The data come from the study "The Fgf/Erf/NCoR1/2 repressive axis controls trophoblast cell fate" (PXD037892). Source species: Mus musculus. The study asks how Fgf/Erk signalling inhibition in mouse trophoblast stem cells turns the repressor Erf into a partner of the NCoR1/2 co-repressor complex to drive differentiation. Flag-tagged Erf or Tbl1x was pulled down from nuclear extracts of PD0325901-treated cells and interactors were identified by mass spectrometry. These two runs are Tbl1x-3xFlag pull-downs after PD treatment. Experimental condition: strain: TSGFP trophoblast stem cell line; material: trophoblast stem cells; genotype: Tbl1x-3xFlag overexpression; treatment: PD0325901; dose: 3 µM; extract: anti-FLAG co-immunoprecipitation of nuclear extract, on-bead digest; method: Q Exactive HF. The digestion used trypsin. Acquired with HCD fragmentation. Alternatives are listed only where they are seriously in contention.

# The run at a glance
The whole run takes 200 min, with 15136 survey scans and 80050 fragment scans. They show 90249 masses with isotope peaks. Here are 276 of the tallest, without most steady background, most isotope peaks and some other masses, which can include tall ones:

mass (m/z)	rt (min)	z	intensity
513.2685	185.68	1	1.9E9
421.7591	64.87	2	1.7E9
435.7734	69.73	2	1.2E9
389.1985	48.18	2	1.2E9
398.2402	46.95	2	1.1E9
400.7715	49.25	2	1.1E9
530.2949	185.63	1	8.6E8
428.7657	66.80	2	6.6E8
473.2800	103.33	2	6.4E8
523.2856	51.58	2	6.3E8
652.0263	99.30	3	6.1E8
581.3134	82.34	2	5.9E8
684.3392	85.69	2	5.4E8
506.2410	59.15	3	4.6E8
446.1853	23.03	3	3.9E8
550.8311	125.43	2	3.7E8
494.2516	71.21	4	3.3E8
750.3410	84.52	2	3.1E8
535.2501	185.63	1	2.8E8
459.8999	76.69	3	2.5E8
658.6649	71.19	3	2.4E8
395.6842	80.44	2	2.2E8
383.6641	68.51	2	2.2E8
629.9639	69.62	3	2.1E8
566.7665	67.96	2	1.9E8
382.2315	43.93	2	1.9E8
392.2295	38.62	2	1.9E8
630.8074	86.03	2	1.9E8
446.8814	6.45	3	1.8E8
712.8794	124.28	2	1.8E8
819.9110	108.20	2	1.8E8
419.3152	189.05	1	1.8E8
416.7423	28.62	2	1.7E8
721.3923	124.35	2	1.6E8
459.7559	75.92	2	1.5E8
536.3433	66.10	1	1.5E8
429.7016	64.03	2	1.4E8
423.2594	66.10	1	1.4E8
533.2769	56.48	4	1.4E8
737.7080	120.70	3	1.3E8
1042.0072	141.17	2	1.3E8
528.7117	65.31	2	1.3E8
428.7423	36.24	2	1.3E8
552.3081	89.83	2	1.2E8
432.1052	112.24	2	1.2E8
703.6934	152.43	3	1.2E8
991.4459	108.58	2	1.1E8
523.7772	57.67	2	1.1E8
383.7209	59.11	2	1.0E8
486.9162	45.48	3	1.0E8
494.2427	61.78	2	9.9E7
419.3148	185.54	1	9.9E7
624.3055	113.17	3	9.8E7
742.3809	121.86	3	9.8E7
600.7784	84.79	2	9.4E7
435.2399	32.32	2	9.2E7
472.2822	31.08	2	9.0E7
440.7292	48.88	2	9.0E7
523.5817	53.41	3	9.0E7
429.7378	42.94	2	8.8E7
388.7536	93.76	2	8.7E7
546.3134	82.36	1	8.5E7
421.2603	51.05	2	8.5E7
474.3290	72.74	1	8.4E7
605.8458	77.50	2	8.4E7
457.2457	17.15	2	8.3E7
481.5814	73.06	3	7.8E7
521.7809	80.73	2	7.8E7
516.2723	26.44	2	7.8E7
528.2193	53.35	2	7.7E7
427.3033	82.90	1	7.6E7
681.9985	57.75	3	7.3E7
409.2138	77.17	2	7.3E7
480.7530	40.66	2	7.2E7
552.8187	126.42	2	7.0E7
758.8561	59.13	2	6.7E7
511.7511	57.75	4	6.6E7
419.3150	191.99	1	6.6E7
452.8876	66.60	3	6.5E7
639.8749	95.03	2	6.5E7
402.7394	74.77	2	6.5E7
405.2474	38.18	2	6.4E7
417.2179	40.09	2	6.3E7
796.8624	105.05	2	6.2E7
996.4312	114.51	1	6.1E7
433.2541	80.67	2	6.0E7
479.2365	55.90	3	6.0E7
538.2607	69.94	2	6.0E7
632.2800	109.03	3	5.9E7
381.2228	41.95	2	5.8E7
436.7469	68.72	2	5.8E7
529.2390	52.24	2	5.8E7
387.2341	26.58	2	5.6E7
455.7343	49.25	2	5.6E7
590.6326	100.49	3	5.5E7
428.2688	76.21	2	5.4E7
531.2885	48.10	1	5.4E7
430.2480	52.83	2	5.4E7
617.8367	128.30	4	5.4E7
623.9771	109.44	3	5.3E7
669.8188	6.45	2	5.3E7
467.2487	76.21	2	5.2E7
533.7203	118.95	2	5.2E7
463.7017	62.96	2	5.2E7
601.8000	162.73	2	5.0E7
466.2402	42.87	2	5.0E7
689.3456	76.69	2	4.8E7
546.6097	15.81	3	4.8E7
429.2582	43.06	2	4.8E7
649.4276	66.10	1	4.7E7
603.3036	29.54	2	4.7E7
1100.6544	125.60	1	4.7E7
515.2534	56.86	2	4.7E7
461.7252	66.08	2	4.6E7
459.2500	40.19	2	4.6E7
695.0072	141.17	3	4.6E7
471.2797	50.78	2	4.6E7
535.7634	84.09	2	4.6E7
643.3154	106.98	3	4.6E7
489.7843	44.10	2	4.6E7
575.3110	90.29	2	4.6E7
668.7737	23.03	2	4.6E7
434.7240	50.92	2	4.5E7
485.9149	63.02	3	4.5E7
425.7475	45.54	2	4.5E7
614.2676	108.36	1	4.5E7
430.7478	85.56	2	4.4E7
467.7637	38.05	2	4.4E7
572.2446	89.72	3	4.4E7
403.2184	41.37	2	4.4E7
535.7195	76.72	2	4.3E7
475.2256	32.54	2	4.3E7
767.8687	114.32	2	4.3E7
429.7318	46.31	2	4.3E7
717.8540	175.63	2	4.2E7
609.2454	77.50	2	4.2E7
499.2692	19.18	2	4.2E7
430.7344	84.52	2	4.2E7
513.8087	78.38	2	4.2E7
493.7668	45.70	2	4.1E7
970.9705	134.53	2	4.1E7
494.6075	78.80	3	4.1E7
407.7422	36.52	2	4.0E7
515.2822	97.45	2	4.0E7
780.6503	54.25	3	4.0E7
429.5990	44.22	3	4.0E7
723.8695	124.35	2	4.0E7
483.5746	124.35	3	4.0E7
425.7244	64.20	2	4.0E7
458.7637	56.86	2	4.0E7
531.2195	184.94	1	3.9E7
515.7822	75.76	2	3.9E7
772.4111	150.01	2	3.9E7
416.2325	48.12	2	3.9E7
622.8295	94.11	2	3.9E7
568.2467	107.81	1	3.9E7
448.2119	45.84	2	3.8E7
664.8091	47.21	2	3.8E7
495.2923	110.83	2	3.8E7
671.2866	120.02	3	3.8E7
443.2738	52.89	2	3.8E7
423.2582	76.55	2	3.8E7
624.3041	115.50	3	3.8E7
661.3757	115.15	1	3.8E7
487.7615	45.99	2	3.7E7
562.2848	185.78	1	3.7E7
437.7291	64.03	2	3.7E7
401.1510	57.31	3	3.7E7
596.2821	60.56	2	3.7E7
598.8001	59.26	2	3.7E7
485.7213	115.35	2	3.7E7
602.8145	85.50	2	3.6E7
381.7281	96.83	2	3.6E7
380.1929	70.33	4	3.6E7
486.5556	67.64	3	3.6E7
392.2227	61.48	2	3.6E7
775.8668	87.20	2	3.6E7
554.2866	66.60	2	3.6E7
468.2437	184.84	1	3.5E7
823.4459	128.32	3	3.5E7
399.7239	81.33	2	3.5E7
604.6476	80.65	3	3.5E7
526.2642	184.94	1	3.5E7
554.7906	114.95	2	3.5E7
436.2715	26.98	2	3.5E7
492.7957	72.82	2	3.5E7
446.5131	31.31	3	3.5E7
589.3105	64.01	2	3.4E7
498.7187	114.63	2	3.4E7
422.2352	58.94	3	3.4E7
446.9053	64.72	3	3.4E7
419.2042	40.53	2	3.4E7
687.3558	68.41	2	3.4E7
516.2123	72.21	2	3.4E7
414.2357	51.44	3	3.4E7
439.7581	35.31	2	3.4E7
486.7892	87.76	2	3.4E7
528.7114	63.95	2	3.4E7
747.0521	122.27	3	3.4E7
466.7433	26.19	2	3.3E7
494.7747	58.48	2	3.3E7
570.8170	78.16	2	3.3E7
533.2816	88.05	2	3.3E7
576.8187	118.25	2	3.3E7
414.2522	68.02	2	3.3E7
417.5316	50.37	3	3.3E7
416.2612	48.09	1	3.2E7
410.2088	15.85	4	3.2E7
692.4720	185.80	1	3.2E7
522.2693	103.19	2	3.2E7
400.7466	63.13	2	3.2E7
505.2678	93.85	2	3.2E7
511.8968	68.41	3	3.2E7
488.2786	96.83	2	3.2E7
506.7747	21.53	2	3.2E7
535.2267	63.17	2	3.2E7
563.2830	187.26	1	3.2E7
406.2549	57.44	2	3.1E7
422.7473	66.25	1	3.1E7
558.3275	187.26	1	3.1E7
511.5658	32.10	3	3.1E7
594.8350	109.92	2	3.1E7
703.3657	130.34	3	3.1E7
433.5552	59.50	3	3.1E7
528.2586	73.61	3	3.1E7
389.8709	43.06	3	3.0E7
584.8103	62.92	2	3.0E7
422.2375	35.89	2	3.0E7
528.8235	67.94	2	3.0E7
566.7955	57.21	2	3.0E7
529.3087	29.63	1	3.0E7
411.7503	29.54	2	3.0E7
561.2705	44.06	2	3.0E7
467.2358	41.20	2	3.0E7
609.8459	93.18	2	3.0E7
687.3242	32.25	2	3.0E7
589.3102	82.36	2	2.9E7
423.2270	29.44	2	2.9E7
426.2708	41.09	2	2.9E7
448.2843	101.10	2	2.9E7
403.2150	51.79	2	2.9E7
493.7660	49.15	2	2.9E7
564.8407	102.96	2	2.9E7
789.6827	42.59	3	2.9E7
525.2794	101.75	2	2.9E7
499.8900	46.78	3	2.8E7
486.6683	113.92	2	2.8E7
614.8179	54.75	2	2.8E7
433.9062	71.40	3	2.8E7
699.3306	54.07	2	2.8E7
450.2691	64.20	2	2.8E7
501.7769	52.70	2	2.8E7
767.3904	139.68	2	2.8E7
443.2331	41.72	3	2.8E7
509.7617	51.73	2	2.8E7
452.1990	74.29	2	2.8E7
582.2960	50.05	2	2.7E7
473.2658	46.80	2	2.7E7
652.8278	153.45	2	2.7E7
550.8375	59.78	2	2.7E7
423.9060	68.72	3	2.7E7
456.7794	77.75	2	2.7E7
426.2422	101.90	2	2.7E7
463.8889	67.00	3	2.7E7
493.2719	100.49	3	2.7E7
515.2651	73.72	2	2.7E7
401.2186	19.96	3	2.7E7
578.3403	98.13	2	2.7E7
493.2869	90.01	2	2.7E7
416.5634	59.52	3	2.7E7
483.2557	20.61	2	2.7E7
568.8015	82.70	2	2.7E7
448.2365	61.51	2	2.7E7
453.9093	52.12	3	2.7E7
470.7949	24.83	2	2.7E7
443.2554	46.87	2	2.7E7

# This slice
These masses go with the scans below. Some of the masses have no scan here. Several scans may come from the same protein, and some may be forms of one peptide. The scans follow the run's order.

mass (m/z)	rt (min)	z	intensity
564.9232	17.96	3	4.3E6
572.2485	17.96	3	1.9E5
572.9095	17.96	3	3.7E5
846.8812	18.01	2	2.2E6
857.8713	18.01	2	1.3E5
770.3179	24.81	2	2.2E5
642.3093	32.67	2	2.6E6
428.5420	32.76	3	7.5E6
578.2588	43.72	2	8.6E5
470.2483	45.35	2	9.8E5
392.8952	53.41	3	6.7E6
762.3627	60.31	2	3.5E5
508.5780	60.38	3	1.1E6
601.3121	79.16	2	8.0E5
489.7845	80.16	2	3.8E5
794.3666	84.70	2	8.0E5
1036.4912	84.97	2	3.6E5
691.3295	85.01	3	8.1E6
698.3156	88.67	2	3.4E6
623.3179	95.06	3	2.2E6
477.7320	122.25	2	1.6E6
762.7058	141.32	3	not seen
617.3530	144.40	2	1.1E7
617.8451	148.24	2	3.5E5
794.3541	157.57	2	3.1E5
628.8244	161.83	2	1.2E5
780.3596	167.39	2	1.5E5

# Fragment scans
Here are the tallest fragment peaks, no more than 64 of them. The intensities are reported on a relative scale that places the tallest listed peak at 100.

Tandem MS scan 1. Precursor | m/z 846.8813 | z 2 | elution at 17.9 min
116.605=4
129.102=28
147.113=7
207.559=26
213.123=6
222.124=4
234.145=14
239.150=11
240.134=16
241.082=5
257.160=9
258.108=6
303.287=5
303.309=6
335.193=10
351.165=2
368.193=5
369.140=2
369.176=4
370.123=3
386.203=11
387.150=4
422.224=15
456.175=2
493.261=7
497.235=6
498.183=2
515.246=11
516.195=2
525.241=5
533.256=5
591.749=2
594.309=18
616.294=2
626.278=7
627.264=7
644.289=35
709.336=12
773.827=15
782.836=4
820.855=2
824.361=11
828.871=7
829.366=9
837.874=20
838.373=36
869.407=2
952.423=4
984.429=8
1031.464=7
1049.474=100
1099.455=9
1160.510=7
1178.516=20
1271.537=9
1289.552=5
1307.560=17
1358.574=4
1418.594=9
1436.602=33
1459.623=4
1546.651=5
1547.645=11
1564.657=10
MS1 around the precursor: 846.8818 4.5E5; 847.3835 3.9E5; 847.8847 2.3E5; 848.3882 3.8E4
Assignments: 147.113 is y1+ | 234.145 is y2+ | 335.193 is y3+ | 422.224 is y4+ | 493.261 is y5+ | 594.309 is y6+ | 709.336 is y7+ | 824.361 is y8+ | 952.423 is y9+ | 1049.474 is y10+ | 525.241 is y10++ | 1178.516 is y11+ | 1307.560 is y12+ | 1436.602 is y13+ | 1564.657 is y14+ | 782.836 is y14++ | 257.160 is b2+ | 386.203 is b3+ | 515.246 is b4+ | 644.289 is b5+ | 869.407 is b7+ | 984.429 is b8+ | 1099.455 is b9+ | 1271.537 is b11+ | 1358.574 is b12+ | 1459.623 is b13+ | 1546.651 is b14+ | 773.827 is b14++ | 129.102 is y1-H2O+ | 1031.464 is y10-H2O+ | 1160.510 is y11-H2O+ | 1289.552 is y12-H2O+ | 1418.594 is y13-H2O+ | 1547.645 is y14-NH3+ | 239.150 is b2-H2O+ | 240.134 is b2-NH3+ | 368.193 is b3-H2O+ | 369.176 is b3-NH3+ | 497.235 is b4-H2O+ | 626.278 is b5-H2O+ | 627.264 is b5-NH3+ | 591.749 is b10-H2O++ | 616.294 is a5+ | 837.874 is parent-H2O++ | 838.373 is parent-NH3++ | 258.108 is int. QE | 369.140 is int. QEE-H2O | 387.150 is int. QEE | 456.175 is int. PQDD | 516.195 is int. QEEE
Top hit: KQEEEPQDDTASTSK
Match confidence: very high, 99%
Other contenders: n/a
Source protein: Nucleolar RNA helicase 2 (Ddx21, Q9JIK5)

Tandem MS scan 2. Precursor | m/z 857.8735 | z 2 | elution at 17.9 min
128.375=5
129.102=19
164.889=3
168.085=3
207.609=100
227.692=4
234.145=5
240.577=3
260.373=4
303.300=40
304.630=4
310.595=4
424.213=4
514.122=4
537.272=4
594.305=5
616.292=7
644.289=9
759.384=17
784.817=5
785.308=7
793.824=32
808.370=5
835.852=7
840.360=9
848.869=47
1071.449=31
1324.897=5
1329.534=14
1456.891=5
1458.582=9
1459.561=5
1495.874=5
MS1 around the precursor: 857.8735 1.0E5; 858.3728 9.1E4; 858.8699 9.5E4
Against scan 1, the neutral mass is about 21.98 Da heavier. The peaks in common include scan 1's b5+, y2+ and y6+. Moved by the same mass, divided by the ion's charge: scan 1's b14++ to 784.817, y10+ to 1071.449, y12+ to 1329.534, y13+ to 1458.582, y14++ to 793.824.
Assignments: 234.145 is y2+ | 594.305 is y6+ | 1071.449 is y10+ | 1329.534 is y12+ | 1458.582 is y13+ | 793.824 is y14++ | 644.289 is b5+ | 784.817 is b14++ | 129.102 is y1-H2O+ | 785.308 is y14-NH3++ | 616.292 is a5+ | 848.869 is parent-H2O++
Top hit: KQEEEPQDDTASTSK + a sodium ion in place of a proton (+21.982 Da) (site open)
Match confidence: high, 90%
Other contenders: n/a
Source protein: Nucleolar RNA helicase 2 (Ddx21, Q9JIK5)

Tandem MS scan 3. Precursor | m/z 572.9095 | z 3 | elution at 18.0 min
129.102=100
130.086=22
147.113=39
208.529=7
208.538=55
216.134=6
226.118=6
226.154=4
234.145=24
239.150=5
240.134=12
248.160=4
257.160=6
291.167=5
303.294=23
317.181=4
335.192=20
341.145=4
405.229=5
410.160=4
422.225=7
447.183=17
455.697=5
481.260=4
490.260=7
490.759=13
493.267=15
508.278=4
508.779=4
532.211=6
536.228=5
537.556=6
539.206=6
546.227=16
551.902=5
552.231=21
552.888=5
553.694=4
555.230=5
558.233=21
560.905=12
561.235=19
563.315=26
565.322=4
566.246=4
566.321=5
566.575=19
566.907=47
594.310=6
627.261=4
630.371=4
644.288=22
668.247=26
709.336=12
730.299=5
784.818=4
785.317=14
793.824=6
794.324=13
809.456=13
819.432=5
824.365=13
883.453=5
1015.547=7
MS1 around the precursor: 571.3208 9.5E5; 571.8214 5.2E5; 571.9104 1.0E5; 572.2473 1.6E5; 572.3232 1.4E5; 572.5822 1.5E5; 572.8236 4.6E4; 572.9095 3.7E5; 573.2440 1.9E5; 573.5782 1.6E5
Compared with scan 1, the neutral mass is about 23.96 Da heavier. Shared peaks include scan 1's y1+, y2+, y3+, y4+, y5+, y6+, y7+ and y8+. Shifted by that mass: scan 1's b3+ to 410.160, b4+ to 539.206, b5+ to 668.247.
Assignments: 147.113 is y1+ | 234.145 is y2+ | 335.192 is y3+ | 422.225 is y4+ | 493.267 is y5+ | 594.310 is y6+ | 709.336 is y7+ | 824.365 is y8+ | 257.160 is b2+ | 410.160 is b3+ | 539.206 is b4+ | 668.247 is b5+ | 447.183 is b7++ | 129.102 is y1-H2O+ | 130.086 is y1-NH3+ | 216.134 is y2-H2O+ | 317.181 is y3-H2O+ | 239.150 is b2-H2O+ | 240.134 is b2-NH3+ | 553.694 is b9-NH3++ | 566.907 is parent-H2O+++ | 341.145 is int. PQD
Top hit: KQEEEPQDDTASTSK with an aluminium ion in place of three protons (+23.958 Da); the site is not settled
Match confidence: high, 90%
Other contenders: n/a
Source protein: Nucleolar RNA helicase 2 (Ddx21, Q9JIK5)

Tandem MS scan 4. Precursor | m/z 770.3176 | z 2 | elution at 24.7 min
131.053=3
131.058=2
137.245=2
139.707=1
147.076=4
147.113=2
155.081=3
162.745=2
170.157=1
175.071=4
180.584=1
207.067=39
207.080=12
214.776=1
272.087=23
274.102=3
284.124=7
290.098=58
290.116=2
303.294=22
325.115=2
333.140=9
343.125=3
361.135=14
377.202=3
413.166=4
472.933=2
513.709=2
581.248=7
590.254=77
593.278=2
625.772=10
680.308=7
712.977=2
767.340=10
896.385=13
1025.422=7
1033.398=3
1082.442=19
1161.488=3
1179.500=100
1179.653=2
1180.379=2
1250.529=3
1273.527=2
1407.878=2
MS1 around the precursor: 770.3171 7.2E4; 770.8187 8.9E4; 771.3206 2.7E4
Assignments: 147.113 is y1+ | 377.202 is y3+ | 593.278 is y5+ | 680.308 is y6+ | 767.340 is y7+ | 896.385 is y8+ | 1025.422 is y9+ | 1082.442 is y10+ | 1179.500 is y11+ | 590.254 is y11++ | 1250.529 is y12+ | 625.772 is y12++ | 175.071 is b2+ | 290.098 is b3+ | 361.135 is b4+ | 1161.488 is y11-H2O+ | 581.248 is y11-H2O++ | 272.087 is b3-H2O+ | 343.125 is b4-H2O+ | 147.076 is a2+ | 333.140 is a4+ | 155.081 is int. PG | 274.102 is int. SDA | 284.124 is int. DAP | 413.166 is int. PGEE
Top hit: SSDAPGEESSSETEK
Match confidence: very high, 99%
Other contenders: n/a
Source protein: Nucleolar RNA helicase 2 (Ddx21, Q9JIK5)

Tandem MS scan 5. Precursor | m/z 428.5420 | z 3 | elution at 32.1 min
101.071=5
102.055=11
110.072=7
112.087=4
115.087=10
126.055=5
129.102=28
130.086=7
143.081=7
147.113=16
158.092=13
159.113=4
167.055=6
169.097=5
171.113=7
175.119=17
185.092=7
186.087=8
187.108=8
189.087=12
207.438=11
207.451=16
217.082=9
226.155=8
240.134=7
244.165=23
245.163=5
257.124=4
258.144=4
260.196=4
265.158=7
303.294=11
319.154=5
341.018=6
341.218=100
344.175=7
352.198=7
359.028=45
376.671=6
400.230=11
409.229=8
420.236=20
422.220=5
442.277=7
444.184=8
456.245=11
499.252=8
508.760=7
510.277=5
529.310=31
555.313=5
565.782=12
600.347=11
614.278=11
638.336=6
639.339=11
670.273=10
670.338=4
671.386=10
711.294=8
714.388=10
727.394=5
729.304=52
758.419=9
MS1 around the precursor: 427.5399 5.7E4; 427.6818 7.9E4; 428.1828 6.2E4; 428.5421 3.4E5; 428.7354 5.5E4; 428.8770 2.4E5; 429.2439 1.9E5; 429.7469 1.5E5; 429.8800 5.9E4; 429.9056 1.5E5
Assignments: 147.113 is y1+ | 244.165 is y2+ | 341.218 is y3+ | 171.113 is y3++ | 456.245 is y4+ | 555.313 is y5+ | 670.338 is y6+ | 499.252 is b5+ | 614.278 is b6+ | 729.304 is b7+ | 129.102 is y1-H2O+ | 130.086 is y1-NH3+ | 226.155 is y2-H2O+ | 169.097 is b2-NH3+ | 352.198 is b4-H2O+ | 711.294 is b7-H2O+ | 102.055 is Imm-E
Top hit: KGPSEDDVDPPK
Match confidence: very high, 99%
Other contenders: n/a
Source protein: Nucleolar RNA helicase 2 (Ddx21, Q9JIK5)

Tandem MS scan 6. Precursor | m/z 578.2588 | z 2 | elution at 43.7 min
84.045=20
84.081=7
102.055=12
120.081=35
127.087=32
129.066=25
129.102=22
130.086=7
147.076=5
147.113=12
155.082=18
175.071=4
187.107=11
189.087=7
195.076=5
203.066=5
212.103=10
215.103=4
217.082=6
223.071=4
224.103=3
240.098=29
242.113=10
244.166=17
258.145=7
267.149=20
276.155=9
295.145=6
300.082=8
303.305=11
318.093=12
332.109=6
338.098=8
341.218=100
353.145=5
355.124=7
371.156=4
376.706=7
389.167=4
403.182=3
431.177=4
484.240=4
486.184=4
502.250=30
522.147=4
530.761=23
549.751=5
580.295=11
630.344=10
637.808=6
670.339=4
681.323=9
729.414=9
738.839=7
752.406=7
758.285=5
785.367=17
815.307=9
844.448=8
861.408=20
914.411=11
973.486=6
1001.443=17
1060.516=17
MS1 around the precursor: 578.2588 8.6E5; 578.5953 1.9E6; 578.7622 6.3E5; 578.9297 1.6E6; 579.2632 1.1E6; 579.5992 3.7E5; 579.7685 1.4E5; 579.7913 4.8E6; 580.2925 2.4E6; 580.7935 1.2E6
Compared with scan 5, this peptide measures about 128.10 Da lighter. Shared peaks include scan 5's y1+, y2+, y3+ and y6+. Shifted by that mass: that scan's b5+ to 371.156 (b4+ here), b6+ to 486.184 (b5+ here).
Assignments: 147.113 is y1+ | 244.166 is y2+ | 341.218 is y3+ | 670.339 is y6+ | 785.367 is y7+ | 914.411 is y8+ | 1001.443 is y9+ | 549.751 is y10++ | 155.082 is b2+ | 242.113 is b3+ | 371.156 is b4+ | 486.184 is b5+ | 815.307 is b8+ | 129.102 is y1-H2O+ | 130.086 is y1-NH3+ | 224.103 is b3-H2O+ | 353.145 is b4-H2O+ | 127.087 is a2+ | 332.109 is int. SED | 84.045 is Imm-E-H2O | 84.081 is Imm-K-NH3 | 102.055 is Imm-E
Top hit: GPSEDDVDPPK
Match confidence: very high, 99%
Other contenders: n/a
Source protein: Nucleolar RNA helicase 2 (Ddx21, Q9JIK5)
Probably mixed in: EQDSDVSEDVKPEEK/3 at m/z 578.60, with 276.155 is y2+ | 502.250 is y4+ | 630.344 is y5+ | 729.414 is y6+ | 973.486 is y8+ | 1060.516 is y9+

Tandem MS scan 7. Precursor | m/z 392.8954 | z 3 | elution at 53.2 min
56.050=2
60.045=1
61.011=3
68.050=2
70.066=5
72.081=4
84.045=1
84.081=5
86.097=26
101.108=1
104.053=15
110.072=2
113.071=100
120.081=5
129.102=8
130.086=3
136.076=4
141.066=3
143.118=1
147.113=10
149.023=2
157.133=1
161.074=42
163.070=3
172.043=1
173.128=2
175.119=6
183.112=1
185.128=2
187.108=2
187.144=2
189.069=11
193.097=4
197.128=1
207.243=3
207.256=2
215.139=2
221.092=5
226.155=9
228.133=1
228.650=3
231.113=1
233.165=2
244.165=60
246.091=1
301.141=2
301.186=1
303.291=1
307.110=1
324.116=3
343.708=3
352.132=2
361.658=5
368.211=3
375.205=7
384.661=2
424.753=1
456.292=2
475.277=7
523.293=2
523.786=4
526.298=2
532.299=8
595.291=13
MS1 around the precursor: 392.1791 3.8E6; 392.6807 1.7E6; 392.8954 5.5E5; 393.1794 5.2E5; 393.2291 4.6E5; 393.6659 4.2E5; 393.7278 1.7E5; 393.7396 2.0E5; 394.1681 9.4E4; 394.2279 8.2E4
Assignments: 147.113 is y1+ | 475.277 is y8++ | 532.299 is y9++ | 228.133 is b2+ | 375.205 is b3+ | 129.102 is y1-H2O+ | 130.086 is y1-NH3+ | 523.293 is y9-H2O++ | 523.786 is y9-NH3++ | 84.045 is Imm-E-H2O | 84.081 is Imm-K-NH3 | 86.097 is Imm-L/I | 101.108 is Imm-K | 120.081 is Imm-F
Top hit: LNFKEKAQAK
Match confidence: very low, 25%
Other contenders: n/a
Source protein: Microtubule-associated protein 4 (Map4, P27546), if the peptide is right

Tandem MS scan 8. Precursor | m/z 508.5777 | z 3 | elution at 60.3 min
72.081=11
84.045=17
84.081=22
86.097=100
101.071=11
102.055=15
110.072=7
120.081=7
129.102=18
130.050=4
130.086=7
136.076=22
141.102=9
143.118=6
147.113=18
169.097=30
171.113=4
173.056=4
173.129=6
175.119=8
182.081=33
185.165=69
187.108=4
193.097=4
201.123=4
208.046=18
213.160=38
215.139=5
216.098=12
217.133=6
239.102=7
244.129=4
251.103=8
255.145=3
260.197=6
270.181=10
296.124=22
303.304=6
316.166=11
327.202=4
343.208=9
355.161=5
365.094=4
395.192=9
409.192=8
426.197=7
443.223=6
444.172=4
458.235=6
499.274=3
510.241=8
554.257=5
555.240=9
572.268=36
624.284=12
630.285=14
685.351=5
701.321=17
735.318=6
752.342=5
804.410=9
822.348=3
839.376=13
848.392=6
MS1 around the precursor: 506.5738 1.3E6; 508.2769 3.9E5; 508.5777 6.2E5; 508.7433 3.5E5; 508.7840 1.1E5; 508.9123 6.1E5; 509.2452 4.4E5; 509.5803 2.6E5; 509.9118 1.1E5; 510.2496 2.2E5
Assignments: 147.113 is y1+ | 260.197 is y2+ | 409.192 is y3+ | 510.241 is y4+ | 624.284 is y5+ | 752.342 is y6+ | 839.376 is y7+ | 244.129 is b2+ | 443.223 is b4+ | 572.268 is b5+ | 685.351 is b6+ | 129.102 is y1-H2O+ | 130.086 is y1-NH3+ | 735.318 is y6-NH3+ | 822.348 is y7-NH3+ | 426.197 is b4-NH3+ | 554.257 is b5-H2O+ | 555.240 is b5-NH3+ | 365.094 is int. NTC[Methylthio] | 444.172 is int. DAQE | 84.045 is Imm-E-H2O | 84.081 is Imm-K-NH3 | 86.097 is Imm-L/I | 101.071 is Imm-Q | 102.055 is Imm-E
Top hit: KDAQELSQNTC[Methylthio]IK
Match confidence: very high, 99%
Other contenders: n/a
Source protein: Nucleolar RNA helicase 2 (Ddx21, Q9JIK5)

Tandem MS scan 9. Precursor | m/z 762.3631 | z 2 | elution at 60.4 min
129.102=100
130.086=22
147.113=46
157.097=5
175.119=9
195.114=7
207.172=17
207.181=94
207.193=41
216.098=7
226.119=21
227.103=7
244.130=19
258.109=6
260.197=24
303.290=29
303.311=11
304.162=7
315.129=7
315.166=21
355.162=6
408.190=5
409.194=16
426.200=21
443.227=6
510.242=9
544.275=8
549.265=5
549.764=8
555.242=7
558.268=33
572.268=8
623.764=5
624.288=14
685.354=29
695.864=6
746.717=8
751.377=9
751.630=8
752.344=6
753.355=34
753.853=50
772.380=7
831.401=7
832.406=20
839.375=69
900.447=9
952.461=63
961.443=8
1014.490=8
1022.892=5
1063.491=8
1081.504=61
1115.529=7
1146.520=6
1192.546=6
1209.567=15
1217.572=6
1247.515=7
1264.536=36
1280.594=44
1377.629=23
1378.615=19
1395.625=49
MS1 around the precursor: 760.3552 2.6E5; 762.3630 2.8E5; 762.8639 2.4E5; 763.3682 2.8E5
Same neutral mass as scan 8, at another charge and at about the same time. Recurring here: scan 8's b6+, y1+, y2+, y3+, y4+, y5+, y6+ and y7+.
Assignments: 147.113 is y1+ | 260.197 is y2+ | 409.194 is y3+ | 510.242 is y4+ | 624.288 is y5+ | 752.344 is y6+ | 839.375 is y7+ | 952.461 is y8+ | 1081.504 is y9+ | 1209.567 is y10+ | 1280.594 is y11+ | 1395.625 is y12+ | 244.130 is b2+ | 315.166 is b3+ | 443.227 is b4+ | 572.268 is b5+ | 685.354 is b6+ | 772.380 is b7+ | 900.447 is b8+ | 1014.490 is b9+ | 1115.529 is b10+ | 558.268 is b10++ | 1264.536 is b11+ | 1377.629 is b12+ | 129.102 is y1-H2O+ | 130.086 is y1-NH3+ | 1063.491 is y9-H2O+ | 1192.546 is y10-NH3+ | 1378.615 is y12-NH3+ | 226.119 is b2-H2O+ | 227.103 is b2-NH3+ | 426.200 is b4-NH3+ | 555.242 is b5-NH3+ | 549.265 is b10-H2O++ | 549.764 is b10-NH3++ | 1247.515 is b11-NH3+ | 623.764 is b11-H2O++ | 544.275 is a5+ | 753.355 is parent-H2O++ | 753.853 is parent-NH3++ | 216.098 is int. SQ | 258.109 is int. QE | 315.129 is int. DAQ
Top hit: KDAQELSQNTC[Methylthio]IK
Match confidence: very high, 99%
Other contenders: n/a
Source protein: Nucleolar RNA helicase 2 (Ddx21, Q9JIK5)

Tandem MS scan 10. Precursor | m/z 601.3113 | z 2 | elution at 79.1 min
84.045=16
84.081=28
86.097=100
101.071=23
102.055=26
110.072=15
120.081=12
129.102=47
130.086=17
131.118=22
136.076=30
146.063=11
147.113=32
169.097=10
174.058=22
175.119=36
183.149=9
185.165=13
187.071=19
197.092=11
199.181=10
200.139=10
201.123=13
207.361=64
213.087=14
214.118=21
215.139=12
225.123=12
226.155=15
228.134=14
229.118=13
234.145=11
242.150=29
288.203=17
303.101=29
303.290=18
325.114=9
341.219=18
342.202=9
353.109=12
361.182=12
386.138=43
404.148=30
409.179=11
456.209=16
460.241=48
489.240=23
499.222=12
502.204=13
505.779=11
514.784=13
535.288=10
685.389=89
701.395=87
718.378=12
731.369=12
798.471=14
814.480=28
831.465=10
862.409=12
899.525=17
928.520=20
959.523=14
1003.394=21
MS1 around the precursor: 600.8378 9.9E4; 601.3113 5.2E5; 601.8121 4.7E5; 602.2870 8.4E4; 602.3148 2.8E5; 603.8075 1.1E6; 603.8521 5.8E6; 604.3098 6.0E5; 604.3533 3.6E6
Assignments: 147.113 is y1+ | 460.241 is y4+ | 685.389 is y6+ | 798.471 is y7+ | 899.525 is y8+ | 514.784 is y9++ | 174.058 is b1+ | 303.101 is b2+ | 404.148 is b3+ | 129.102 is y1-H2O+ | 130.086 is y1-NH3+ | 505.779 is y9-H2O++ | 386.138 is b3-H2O+ | 499.222 is b4-H2O+ | 146.063 is a1+ | 84.045 is Imm-E-H2O | 84.081 is Imm-K-NH3 | 86.097 is Imm-L/I | 102.055 is Imm-E
Top hit: [Acetyl]-METLPKPSEK
Match confidence: very high, 98%
Other contenders: n/a
Source protein: Nucleolar RNA helicase 2 (Ddx21, Q9JIK5)

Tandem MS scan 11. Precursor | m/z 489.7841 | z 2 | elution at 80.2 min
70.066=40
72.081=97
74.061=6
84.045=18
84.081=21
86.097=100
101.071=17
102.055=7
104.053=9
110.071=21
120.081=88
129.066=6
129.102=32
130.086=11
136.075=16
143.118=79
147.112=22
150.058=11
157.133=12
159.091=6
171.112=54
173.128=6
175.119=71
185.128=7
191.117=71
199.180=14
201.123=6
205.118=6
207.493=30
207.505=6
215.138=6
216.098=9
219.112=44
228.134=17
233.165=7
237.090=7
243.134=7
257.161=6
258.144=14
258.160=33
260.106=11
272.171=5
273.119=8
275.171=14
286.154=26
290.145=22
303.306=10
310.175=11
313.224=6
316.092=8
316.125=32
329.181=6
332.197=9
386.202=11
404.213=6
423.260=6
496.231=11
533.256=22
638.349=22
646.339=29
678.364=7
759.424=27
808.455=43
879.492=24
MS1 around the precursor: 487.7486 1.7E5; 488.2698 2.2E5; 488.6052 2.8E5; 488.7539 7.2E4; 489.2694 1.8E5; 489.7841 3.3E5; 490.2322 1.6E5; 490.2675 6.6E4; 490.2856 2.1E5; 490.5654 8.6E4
Assignments: 147.112 is y1+ | 310.175 is y2+ | 423.260 is y3+ | 638.349 is y5+ | 808.455 is y7+ | 879.492 is y8+ | 171.112 is b2+ | 228.134 is b3+ | 129.102 is y1-H2O+ | 130.086 is y1-NH3+ | 143.118 is a2+ | 258.144 is int. GLS | 329.181 is int. LSQ | 386.202 is int. GLSQ | 72.081 is Imm-V | 84.045 is Imm-Q-NH3 | 84.081 is Imm-K-NH3 | 86.097 is Imm-L/I | 101.071 is Imm-Q | 136.075 is Imm-Y
Top hit: VAGLSQIYK
Match confidence: very high, 99%
Other contenders: n/a
Source protein: Forkhead box N2 (Foxn2, E9Q7L6)

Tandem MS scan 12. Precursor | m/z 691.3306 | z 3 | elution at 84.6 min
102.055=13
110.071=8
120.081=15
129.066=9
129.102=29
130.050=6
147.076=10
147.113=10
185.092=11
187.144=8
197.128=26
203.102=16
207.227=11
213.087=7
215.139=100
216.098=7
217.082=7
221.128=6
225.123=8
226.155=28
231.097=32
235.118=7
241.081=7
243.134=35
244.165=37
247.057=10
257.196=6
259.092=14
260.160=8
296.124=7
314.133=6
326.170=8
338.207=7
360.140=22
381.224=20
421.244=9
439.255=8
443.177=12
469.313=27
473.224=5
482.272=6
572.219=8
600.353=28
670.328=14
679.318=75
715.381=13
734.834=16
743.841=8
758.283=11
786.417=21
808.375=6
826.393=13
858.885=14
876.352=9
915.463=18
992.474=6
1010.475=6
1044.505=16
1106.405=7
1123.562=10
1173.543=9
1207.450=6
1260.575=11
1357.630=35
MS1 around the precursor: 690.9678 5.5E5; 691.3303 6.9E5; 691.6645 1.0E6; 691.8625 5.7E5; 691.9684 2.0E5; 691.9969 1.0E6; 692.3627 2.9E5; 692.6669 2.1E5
Assignments: 147.113 is y1+ | 244.165 is y2+ | 469.313 is y4+ | 600.353 is y5+ | 715.381 is y6+ | 786.417 is y7+ | 915.463 is y8+ | 1044.505 is y9+ | 1173.543 is y10+ | 1260.575 is y11+ | 1357.630 is y12+ | 679.318 is y12++ | 743.841 is y13++ | 858.885 is y15++ | 243.134 is b2+ | 129.102 is y1-H2O+ | 226.155 is y2-H2O+ | 734.834 is y13-H2O++ | 225.123 is b2-H2O+ | 338.207 is b3-H2O+ | 439.255 is b4-H2O+ | 1010.475 is b9-H2O+ | 102.055 is a1+ | 215.139 is a2+ | 185.092 is int. PS | 203.102 is int. TE-CO | 213.087 is int. TE-H2O | 217.082 is int. SE | 231.097 is int. TE | 241.081 is int. EE-H2O | 259.092 is int. EE | 296.124 is int. EPS-H2O | 314.133 is int. EPS | 360.140 is int. TEE | 443.177 is int. EEPS | 473.224 is int. ITEE | 572.219 is int. PSEEE
Top hit: EIITEEPSEEEADMPKPK
Match confidence: very high, 99%
Other contenders: n/a
Source protein: Nucleolar RNA helicase 2 (Ddx21, Q9JIK5)
Probably mixed in: KKPC[Methylthio]LTFTDDGC[Methylthio]GMTPHK/3 at m/z 690.97, with 257.196 is b2+ | 381.224 is y3+ | 482.272 is y4+ | 876.352 is y8+ | 1106.405 is y10+ | 1207.450 is y11+

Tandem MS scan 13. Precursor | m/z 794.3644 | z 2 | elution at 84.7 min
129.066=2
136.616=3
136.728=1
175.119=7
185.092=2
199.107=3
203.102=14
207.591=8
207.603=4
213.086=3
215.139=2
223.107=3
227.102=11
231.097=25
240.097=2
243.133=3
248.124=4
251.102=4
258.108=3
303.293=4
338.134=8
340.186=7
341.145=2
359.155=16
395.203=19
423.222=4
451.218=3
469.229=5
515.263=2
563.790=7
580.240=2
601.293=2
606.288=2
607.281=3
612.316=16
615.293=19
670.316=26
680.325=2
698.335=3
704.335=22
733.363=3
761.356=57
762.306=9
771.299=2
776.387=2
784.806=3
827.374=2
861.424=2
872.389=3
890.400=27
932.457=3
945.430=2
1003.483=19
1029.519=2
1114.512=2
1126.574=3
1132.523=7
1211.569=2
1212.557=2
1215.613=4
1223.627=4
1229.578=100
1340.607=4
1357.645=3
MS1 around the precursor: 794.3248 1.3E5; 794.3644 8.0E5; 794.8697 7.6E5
Assignments: 175.119 is y1+ | 395.203 is y3+ | 607.281 is y5+ | 704.335 is y6+ | 761.356 is y7+ | 890.400 is y8+ | 1003.483 is y9+ | 1132.523 is y10+ | 1229.578 is y11+ | 615.293 is y11++ | 1357.645 is y12+ | 231.097 is b2+ | 359.155 is b3+ | 698.335 is b6+ | 827.374 is b7+ | 872.389 is y8-H2O+ | 1114.512 is y10-H2O+ | 1211.569 is y11-H2O+ | 1212.557 is y11-NH3+ | 606.288 is y11-H2O++ | 1340.607 is y12-NH3+ | 670.316 is y12-H2O++ | 213.086 is b2-H2O+ | 341.145 is b3-H2O+ | 680.325 is b6-H2O+ | 203.102 is a2+ | 199.107 is int. PE-CO | 215.139 is int. EL-CO | 227.102 is int. PE | 240.097 is int. EQ-H2O | 243.133 is int. EL | 258.108 is int. EQ | 340.186 is int. PEL | 469.229 is int. PELE
Top hit: TEQPELEGPPDGYR
Match confidence: very high, 99%
Other contenders: n/a
Source protein: Nucleolar RNA helicase 2 (Ddx21, Q9JIK5)

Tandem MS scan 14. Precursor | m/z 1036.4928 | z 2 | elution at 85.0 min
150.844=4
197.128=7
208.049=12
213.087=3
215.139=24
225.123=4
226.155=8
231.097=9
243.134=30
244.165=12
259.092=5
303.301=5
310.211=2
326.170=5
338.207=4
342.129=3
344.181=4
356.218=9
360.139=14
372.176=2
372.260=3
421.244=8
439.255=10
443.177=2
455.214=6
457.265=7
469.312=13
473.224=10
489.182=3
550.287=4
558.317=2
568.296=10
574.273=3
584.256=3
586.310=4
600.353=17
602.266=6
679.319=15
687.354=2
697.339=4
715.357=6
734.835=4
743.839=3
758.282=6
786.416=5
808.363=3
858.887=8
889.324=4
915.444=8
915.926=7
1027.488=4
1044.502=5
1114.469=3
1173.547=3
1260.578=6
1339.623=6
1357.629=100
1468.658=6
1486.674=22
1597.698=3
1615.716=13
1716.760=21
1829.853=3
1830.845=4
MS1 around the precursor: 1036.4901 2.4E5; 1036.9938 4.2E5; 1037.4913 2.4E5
The same neutral mass as scan 12, in a different charge state and at about the same time. The peaks in common include scan 12's y7+, y9+, y10+, y11+, y12+, y12++, y13++ and y15++.
Assignments: 244.165 is y2+ | 372.260 is y3+ | 469.312 is y4+ | 600.353 is y5+ | 786.416 is y7+ | 1044.502 is y9+ | 1173.547 is y10+ | 1260.578 is y11+ | 1357.629 is y12+ | 679.319 is y12++ | 1486.674 is y13+ | 743.839 is y13++ | 1615.716 is y14+ | 808.363 is y14++ | 1716.760 is y15+ | 858.887 is y15++ | 1829.853 is y16+ | 243.134 is b2+ | 356.218 is b3+ | 457.265 is b4+ | 586.310 is b5+ | 715.357 is b6+ | 226.155 is y2-H2O+ | 1339.623 is y12-H2O+ | 1468.658 is y13-H2O+ | 734.835 is y13-H2O++ | 1597.698 is y14-H2O+ | 225.123 is b2-H2O+ | 338.207 is b3-H2O+ | 439.255 is b4-H2O+ | 568.296 is b5-H2O+ | 697.339 is b6-H2O+ | 215.139 is a2+ | 558.317 is a5+ | 687.354 is a6+ | 1027.488 is parent-H2O++ | 213.087 is int. TE-H2O | 231.097 is int. TE | 259.092 is int. EE | 326.170 is int. ITE-H2O | 342.129 is int. TEE-H2O | 344.181 is int. ITE | 360.139 is int. TEE | 443.177 is int. EEPS | 473.224 is int. ITEE | 1830.845 is y16+ 13C
Top hit: EIITEEPSEEEADMPKPK
Match confidence: very high, 99%
Other contenders: n/a
Source protein: Nucleolar RNA helicase 2 (Ddx21, Q9JIK5)

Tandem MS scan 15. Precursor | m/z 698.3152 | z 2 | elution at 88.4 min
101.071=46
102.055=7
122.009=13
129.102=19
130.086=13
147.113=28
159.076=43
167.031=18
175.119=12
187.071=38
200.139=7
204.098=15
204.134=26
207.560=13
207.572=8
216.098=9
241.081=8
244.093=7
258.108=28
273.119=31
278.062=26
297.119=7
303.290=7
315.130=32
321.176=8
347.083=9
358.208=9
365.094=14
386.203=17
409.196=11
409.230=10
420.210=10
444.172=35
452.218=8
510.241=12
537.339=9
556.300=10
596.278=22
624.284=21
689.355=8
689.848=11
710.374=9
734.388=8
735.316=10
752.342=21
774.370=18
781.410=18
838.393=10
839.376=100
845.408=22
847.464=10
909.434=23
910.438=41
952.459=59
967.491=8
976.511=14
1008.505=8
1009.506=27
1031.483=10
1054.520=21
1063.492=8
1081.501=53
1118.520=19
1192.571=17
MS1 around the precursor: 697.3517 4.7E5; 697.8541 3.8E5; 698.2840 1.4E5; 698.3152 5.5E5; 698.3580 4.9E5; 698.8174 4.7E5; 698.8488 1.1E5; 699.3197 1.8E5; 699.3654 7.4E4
Compared with scan 8, the neutral mass is about 128.10 Da lighter. The peaks in common include scan 8's y1+, y3+, y4+, y5+, y6+ and y7+. Moved by the same mass: scan 8's b4+ to 315.130 (b3+ here), b5+ to 444.172 (b4+ here).
Assignments: 147.113 is y1+ | 409.196 is y3+ | 510.241 is y4+ | 624.284 is y5+ | 752.342 is y6+ | 839.376 is y7+ | 952.459 is y8+ | 1081.501 is y9+ | 187.071 is b2+ | 315.130 is b3+ | 444.172 is b4+ | 129.102 is y1-H2O+ | 130.086 is y1-NH3+ | 735.316 is y6-NH3+ | 1063.492 is y9-H2O+ | 596.278 is y10-H2O++ | 297.119 is b3-H2O+ | 159.076 is a2+ | 216.098 is int. SQ | 258.108 is int. QE | 347.083 is int. NTC[Methylthio]-H2O | 365.094 is int. NTC[Methylthio] | 101.071 is Imm-Q | 102.055 is Imm-E
Top hit: DAQELSQNTC[Methylthio]IK
Match confidence: very high, 99%
Other contenders: n/a
Source protein: Nucleolar RNA helicase 2 (Ddx21, Q9JIK5)

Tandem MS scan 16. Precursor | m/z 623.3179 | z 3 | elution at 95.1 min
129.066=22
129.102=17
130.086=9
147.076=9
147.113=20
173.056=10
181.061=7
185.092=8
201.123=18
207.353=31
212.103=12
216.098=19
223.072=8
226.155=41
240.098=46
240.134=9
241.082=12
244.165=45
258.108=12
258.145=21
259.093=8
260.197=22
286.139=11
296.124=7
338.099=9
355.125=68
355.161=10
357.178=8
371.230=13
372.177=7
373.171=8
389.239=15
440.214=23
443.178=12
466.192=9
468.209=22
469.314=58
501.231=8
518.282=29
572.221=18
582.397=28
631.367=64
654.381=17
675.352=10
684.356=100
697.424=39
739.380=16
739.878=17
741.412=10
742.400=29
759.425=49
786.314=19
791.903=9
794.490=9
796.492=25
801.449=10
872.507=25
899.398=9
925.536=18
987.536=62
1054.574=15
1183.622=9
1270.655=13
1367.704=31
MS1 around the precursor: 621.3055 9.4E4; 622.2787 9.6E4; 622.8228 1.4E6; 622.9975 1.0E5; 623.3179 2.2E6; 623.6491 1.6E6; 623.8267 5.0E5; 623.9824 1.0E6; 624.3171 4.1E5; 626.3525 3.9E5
Assignments: 147.113 is y1+ | 244.165 is y2+ | 469.314 is y4+ | 582.397 is y5+ | 697.424 is y6+ | 796.492 is y7+ | 925.536 is y8+ | 1054.574 is y9+ | 1183.622 is y10+ | 1270.655 is y11+ | 1367.704 is y12+ | 684.356 is y12++ | 791.903 is y14++ | 173.056 is b2+ | 286.139 is b3+ | 373.171 is b4+ | 501.231 is b5+ | 129.102 is y1-H2O+ | 130.086 is y1-NH3+ | 226.155 is y2-H2O+ | 675.352 is y12-H2O++ | 739.380 is y13-H2O++ | 739.878 is y13-NH3++ | 355.161 is b4-H2O+ | 258.145 is a3+ | 443.178 is int. PSEE | 572.221 is int. PSEEE
Top hit: N[Deamidated]GLSQPSEEEVDIPKPK
Match confidence: high, 90%
Other contenders: n/a
Source protein: Nucleolar RNA helicase 2 (Ddx21, Q9JIK5)

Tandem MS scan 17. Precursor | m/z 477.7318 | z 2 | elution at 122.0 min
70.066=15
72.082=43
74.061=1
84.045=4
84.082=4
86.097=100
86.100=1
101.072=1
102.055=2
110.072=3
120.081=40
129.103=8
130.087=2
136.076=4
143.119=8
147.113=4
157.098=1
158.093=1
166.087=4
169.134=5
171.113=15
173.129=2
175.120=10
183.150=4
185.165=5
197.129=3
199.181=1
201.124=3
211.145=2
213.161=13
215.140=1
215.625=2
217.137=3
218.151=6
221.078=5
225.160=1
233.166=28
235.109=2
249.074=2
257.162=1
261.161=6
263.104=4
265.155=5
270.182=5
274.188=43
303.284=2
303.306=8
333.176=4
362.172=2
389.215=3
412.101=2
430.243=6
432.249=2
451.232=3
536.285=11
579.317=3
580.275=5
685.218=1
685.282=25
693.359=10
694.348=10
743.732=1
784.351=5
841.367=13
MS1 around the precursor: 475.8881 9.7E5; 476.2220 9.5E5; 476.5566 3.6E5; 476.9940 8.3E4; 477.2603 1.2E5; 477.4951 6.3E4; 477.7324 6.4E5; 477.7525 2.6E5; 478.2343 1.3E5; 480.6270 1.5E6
Assignments: 175.120 is y1+ | 274.188 is y2+ | 389.215 is y3+ | 536.285 is y4+ | 685.282 is y5+ | 784.351 is y6+ | 841.367 is y7+ | 171.113 is b2+ | 270.182 is b3+ | 158.093 is y1-NH3+ | 257.162 is y2-NH3+ | 143.119 is a2+ | 129.103 is int. GV-CO | 157.098 is int. GV | 221.078 is int. VC[Methylthio]-CO | 235.109 is int. FD-CO | 249.074 is int. VC[Methylthio] | 263.104 is int. FD | 362.172 is int. FDV | 412.101 is int. C[Methylthio]FD | 72.082 is Imm-V | 86.097 is Imm-L/I | 120.081 is Imm-F
Top hit: LGVC[Methylthio]FDVR
Match confidence: very high, 99%
Other contenders: n/a
Source protein: Nucleolar RNA helicase 2 (Ddx21, Q9JIK5)

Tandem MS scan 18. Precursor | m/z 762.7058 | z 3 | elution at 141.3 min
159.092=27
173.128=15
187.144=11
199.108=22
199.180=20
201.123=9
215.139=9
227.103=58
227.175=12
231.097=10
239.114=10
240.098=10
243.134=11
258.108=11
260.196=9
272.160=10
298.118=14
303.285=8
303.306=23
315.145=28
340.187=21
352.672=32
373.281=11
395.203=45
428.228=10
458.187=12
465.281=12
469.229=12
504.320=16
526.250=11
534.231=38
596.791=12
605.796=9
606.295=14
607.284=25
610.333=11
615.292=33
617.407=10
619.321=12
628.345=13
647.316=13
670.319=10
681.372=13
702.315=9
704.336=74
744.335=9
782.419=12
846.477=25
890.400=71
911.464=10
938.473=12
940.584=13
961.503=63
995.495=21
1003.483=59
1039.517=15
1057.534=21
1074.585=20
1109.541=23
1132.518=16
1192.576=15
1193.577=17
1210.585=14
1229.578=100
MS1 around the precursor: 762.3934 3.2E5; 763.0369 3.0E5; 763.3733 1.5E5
Relative to scan 13, the neutral mass is about 698.38 Da heavier. The peaks in common include that scan's y3+, y5+, y6+, y8+, y9+, y10+, y11+ and y11++. Shifted by that mass: that scan's b3+ to 1057.534 (b9+ here).
Assignments: 395.203 is y3+ | 607.284 is y5+ | 704.336 is y6+ | 352.672 is y6++ | 890.400 is y8+ | 1003.483 is y9+ | 1132.518 is y10+ | 1229.578 is y11+ | 615.292 is y11++ | 315.145 is b2+ | 428.228 is b3+ | 628.345 is b5+ | 1057.534 is b9+ | 744.335 is y7-NH3+ | 670.319 is y12-H2O++ | 298.118 is b2-NH3+ | 610.333 is b5-H2O+ | 681.372 is b6-H2O+ | 782.419 is b7-H2O+ | 911.464 is b8-H2O+ | 1039.517 is b9-H2O+ | 173.128 is int. TV-CO | 187.144 is int. LT-CO | 199.108 is int. PE-CO | 201.123 is int. TV | 215.139 is int. LT | 227.103 is int. PE | 231.097 is int. TE | 240.098 is int. EQ-H2O | 243.134 is int. EL | 258.108 is int. EQ | 272.160 is int. TVA | 340.187 is int. PEL | 469.229 is int. PELE | 526.250 is int. PELEG | 159.092 is Imm-W
Top hit: WQLTVATEQPELEGPPDGYR
Match confidence: very high, 99%
Other contenders: n/a
Source protein: Nucleolar RNA helicase 2 (Ddx21, Q9JIK5)

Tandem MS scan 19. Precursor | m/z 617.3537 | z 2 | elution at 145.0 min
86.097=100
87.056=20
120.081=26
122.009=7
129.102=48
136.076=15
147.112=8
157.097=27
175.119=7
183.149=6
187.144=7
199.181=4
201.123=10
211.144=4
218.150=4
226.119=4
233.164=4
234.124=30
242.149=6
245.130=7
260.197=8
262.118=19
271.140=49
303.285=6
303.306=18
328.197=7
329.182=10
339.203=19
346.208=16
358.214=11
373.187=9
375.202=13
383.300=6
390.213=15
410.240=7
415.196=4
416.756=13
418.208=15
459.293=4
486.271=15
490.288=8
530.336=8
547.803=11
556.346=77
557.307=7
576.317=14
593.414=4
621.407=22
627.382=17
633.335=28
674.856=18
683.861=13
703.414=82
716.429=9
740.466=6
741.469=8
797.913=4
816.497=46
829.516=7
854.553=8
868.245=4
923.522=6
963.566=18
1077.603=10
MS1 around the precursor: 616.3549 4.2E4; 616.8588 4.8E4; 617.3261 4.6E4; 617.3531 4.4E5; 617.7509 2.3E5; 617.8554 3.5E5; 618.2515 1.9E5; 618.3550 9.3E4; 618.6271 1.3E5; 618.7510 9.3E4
Assignments: 147.112 is y1+ | 218.150 is y2+ | 346.208 is y3+ | 459.293 is y4+ | 556.346 is y5+ | 703.414 is y6+ | 816.497 is y7+ | 963.566 is y8+ | 1077.603 is y9+ | 157.097 is b2+ | 271.140 is b3+ | 418.208 is b4+ | 201.123 is y2-NH3+ | 328.197 is y3-H2O+ | 329.182 is y3-NH3+ | 129.102 is a2+ | 390.213 is a4+ | 183.149 is int. PI-CO | 211.144 is int. PI | 234.124 is int. NF-CO | 242.149 is int. IQ | 245.130 is int. FP | 262.118 is int. NF | 339.203 is int. PIQ | 358.214 is int. LFP | 375.202 is int. NFL | 410.240 is int. PIQA | 486.271 is int. FPIQ | 86.097 is Imm-L/I | 87.056 is Imm-N | 120.081 is Imm-F
Top hit: GVNFLFPIQAK
Match confidence: very high, 99%
Other contenders: n/a
Source protein: Nucleolar RNA helicase 2 (Ddx21, Q9JIK5)

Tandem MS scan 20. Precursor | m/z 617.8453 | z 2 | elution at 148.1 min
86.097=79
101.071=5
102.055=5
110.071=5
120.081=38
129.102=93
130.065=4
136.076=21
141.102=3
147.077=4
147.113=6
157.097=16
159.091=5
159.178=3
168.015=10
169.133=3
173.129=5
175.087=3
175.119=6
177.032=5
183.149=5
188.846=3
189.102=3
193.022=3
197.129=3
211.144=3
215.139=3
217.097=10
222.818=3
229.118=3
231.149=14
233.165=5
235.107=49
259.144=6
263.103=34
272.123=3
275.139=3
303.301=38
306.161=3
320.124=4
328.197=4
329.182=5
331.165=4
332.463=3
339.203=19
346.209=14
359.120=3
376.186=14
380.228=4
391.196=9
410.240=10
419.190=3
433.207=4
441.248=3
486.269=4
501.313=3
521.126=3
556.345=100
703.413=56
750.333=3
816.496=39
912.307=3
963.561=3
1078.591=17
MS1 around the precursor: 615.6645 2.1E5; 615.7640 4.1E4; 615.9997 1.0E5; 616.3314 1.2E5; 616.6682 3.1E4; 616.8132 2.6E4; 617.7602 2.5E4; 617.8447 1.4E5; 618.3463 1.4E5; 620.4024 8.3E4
Against scan 19, this peptide measures about 0.98 Da heavier. Recurring here: that scan's b2+, y1+, y3+, y5+, y6+, y7+ and y8+. Shifted by that mass: that scan's b3+ to 272.123, b4+ to 419.190, y9+ to 1078.591.
Assignments: 147.113 is y1+ | 346.209 is y3+ | 556.345 is y5+ | 703.413 is y6+ | 816.496 is y7+ | 963.561 is y8+ | 1078.591 is y9+ | 157.097 is b2+ | 272.123 is b3+ | 419.190 is b4+ | 328.197 is y3-H2O+ | 329.182 is y3-NH3+ | 129.102 is a2+ | 391.196 is a4+ | 183.149 is int. PI-CO | 211.144 is int. PI | 235.107 is int. N[Deamidated]F-CO | 263.103 is int. N[Deamidated]F | 339.203 is int. PIQ | 376.186 is int. N[Deamidated]FL | 410.240 is int. PIQA | 486.269 is int. FPIQ | 86.097 is Imm-L/I | 101.071 is Imm-Q | 120.081 is Imm-F
Top hit: GVN[Deamidated]FLFPIQAK
Match confidence: very high, 99%
Other contenders: n/a
Source protein: Nucleolar RNA helicase 2 (Ddx21, Q9JIK5)

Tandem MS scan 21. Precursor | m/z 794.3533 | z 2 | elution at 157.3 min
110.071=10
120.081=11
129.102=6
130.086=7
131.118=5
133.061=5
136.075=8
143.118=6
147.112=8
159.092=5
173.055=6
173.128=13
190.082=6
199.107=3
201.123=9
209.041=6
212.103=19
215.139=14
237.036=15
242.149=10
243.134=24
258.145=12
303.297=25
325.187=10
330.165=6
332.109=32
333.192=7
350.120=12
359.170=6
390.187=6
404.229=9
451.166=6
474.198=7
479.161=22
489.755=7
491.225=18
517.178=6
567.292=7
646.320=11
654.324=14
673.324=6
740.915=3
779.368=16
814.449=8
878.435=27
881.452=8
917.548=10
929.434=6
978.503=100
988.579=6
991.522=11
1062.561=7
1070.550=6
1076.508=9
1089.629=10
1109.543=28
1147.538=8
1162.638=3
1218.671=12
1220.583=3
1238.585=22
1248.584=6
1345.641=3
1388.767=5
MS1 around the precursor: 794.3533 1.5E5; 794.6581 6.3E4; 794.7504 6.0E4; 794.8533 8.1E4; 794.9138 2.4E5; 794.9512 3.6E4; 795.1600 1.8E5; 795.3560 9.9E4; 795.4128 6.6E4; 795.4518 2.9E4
Assignments: 147.112 is y1+ | 333.192 is y2+ | 404.229 is y3+ | 567.292 is y4+ | 654.324 is y5+ | 881.452 is y7+ | 978.503 is y8+ | 489.755 is y8++ | 1109.543 is y9+ | 1238.585 is y10+ | 237.036 is b2+ | 350.120 is b3+ | 479.161 is b4+ | 129.102 is y1-H2O+ | 130.086 is y1-NH3+ | 1220.583 is y10-H2O+ | 332.109 is b3-H2O+ | 209.041 is a2+ | 451.166 is a4+ | 173.128 is int. SI-CO | 201.123 is int. SI | 212.103 is int. PN | 215.139 is int. IE-CO | 243.134 is int. IE | 325.187 is int. PNI | 330.165 is int. SIE | 646.320 is int. PNISYA | 136.075 is Imm-Y | 159.092 is Imm-W
Top hit: C[Methylthio]SIEMPNISYAWK
Match confidence: very high, 99%
Other contenders: n/a
Source protein: Nucleolar RNA helicase 2 (Ddx21, Q9JIK5)

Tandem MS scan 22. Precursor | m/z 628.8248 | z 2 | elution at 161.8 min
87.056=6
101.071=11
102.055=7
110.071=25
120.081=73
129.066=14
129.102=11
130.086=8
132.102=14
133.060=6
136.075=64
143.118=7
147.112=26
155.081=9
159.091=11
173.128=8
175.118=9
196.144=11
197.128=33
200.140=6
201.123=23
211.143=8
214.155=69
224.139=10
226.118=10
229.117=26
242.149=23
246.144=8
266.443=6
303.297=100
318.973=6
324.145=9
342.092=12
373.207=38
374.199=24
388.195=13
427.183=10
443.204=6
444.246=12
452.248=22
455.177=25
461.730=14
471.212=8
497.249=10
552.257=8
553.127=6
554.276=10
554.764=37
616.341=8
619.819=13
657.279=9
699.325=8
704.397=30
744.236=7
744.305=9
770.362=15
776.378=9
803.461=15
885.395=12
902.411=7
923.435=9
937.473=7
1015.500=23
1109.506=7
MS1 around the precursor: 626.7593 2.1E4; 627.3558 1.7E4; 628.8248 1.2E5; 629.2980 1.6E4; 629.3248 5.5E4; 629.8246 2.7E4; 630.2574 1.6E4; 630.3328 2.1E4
Assignments: none
Top hit: unassigned

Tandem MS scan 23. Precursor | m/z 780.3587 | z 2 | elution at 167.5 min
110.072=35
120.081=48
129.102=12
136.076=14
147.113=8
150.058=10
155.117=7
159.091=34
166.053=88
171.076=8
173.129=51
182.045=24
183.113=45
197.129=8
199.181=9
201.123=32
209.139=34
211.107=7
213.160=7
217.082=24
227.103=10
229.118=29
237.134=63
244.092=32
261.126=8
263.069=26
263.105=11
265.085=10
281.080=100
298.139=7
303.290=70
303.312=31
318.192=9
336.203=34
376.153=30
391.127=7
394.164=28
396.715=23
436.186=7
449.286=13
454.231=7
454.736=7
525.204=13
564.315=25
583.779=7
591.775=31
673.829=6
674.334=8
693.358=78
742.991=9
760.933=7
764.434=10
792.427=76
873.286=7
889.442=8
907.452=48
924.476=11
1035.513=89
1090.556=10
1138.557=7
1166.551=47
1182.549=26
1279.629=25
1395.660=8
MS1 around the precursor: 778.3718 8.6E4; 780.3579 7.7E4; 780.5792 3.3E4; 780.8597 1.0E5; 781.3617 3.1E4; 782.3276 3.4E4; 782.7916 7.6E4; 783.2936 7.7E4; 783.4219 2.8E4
Assignments: 166.053 is y1+ | 281.080 is y2+ | 394.164 is y3+ | 525.204 is y4+ | 237.134 is b2+ | 336.203 is b3+ | 449.286 is b4+ | 564.315 is b5+ | 693.358 is b6+ | 792.427 is b7+ | 396.715 is b7++ | 907.452 is b8+ | 454.231 is b8++ | 1035.513 is b9+ | 1166.551 is b10+ | 583.779 is b10++ | 1279.629 is b11+ | 217.082 is y2-CH4SO+ | 263.069 is y2-H2O+ | 376.153 is y3-H2O+ | 318.192 is b3-H2O+ | 889.442 is b8-H2O+ | 209.139 is a2+ | 764.434 is a7+ | 1138.557 is a10+ | 201.123 is int. LD-CO | 213.160 is int. VL | 229.118 is int. LD | 244.092 is int. DQ | 110.072 is Imm-H | 454.736 is b8++ 13C
Top hit: HVVLDEVDQMLDM[Oxidation]
Match confidence: very high, 99%
Other contenders: n/a
Source protein: Nucleolar RNA helicase 2 (Ddx21, Q9JIK5)

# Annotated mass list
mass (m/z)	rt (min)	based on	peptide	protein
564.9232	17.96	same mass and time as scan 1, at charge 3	KQEEEPQDDTASTSK	Ddx21
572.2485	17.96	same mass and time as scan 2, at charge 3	KQEEEPQDDTASTSK with a sodium ion in place of a proton (+21.982 Da) (unlocalised)	Ddx21
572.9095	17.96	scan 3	KQEEEPQDDTASTSK with an aluminium ion in place of three protons (+23.958 Da); the site is not settled	Ddx21
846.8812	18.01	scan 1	KQEEEPQDDTASTSK	Ddx21
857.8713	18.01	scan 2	KQEEEPQDDTASTSK with a sodium ion in place of a proton (+21.982 Da); the site is not settled	Ddx21
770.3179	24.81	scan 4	SSDAPGEESSSETEK	Ddx21
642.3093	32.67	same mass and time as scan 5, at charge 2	KGPSEDDVDPPK	Ddx21
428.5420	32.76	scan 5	KGPSEDDVDPPK	Ddx21
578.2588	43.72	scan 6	GPSEDDVDPPK	Ddx21
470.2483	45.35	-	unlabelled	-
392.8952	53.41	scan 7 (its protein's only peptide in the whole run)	LNFKEKAQAK (only a guess)	Map4, if the peptide is right (rests on one peptide)
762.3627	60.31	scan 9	KDAQELSQNTC[Methylthio]IK	Ddx21
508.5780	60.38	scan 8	KDAQELSQNTC[Methylthio]IK	Ddx21
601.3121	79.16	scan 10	[Acetyl]-METLPKPSEK	Ddx21
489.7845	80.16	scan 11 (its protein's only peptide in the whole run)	VAGLSQIYK	Foxn2 (rests on one peptide)
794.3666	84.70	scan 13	TEQPELEGPPDGYR	Ddx21
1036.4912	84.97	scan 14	EIITEEPSEEEADMPKPK	Ddx21
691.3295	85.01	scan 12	EIITEEPSEEEADMPKPK	Ddx21
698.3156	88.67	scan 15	DAQELSQNTC[Methylthio]IK	Ddx21
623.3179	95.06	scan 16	N[Deamidated]GLSQPSEEEVDIPKPK	Ddx21
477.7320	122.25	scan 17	LGVC[Methylthio]FDVR	Ddx21
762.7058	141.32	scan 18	WQLTVATEQPELEGPPDGYR	Ddx21
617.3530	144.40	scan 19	GVNFLFPIQAK	Ddx21
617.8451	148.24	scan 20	GVN[Deamidated]FLFPIQAK	Ddx21
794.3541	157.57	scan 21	C[Methylthio]SIEMPNISYAWK	Ddx21
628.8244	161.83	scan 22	unlabelled	-
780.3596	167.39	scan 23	HVVLDEVDQMLDM[Oxidation]	Ddx21

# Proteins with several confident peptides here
- Scans 1, 2, 3, 4, 5, 6, 8, 9, 10, 12, 13, 14, 15, 16, 17, 18, 19, 20, 21 and 23: 15 peptides of Nucleolar RNA helicase 2 (Ddx21, Q9JIK5). These scans cover residues 20-29, 61-72, 78-92, 111-128, 186-202, 235-249, 277-287, 407-419, 521-533, 715-727, 751-758 and 775-794 of its 851 residues.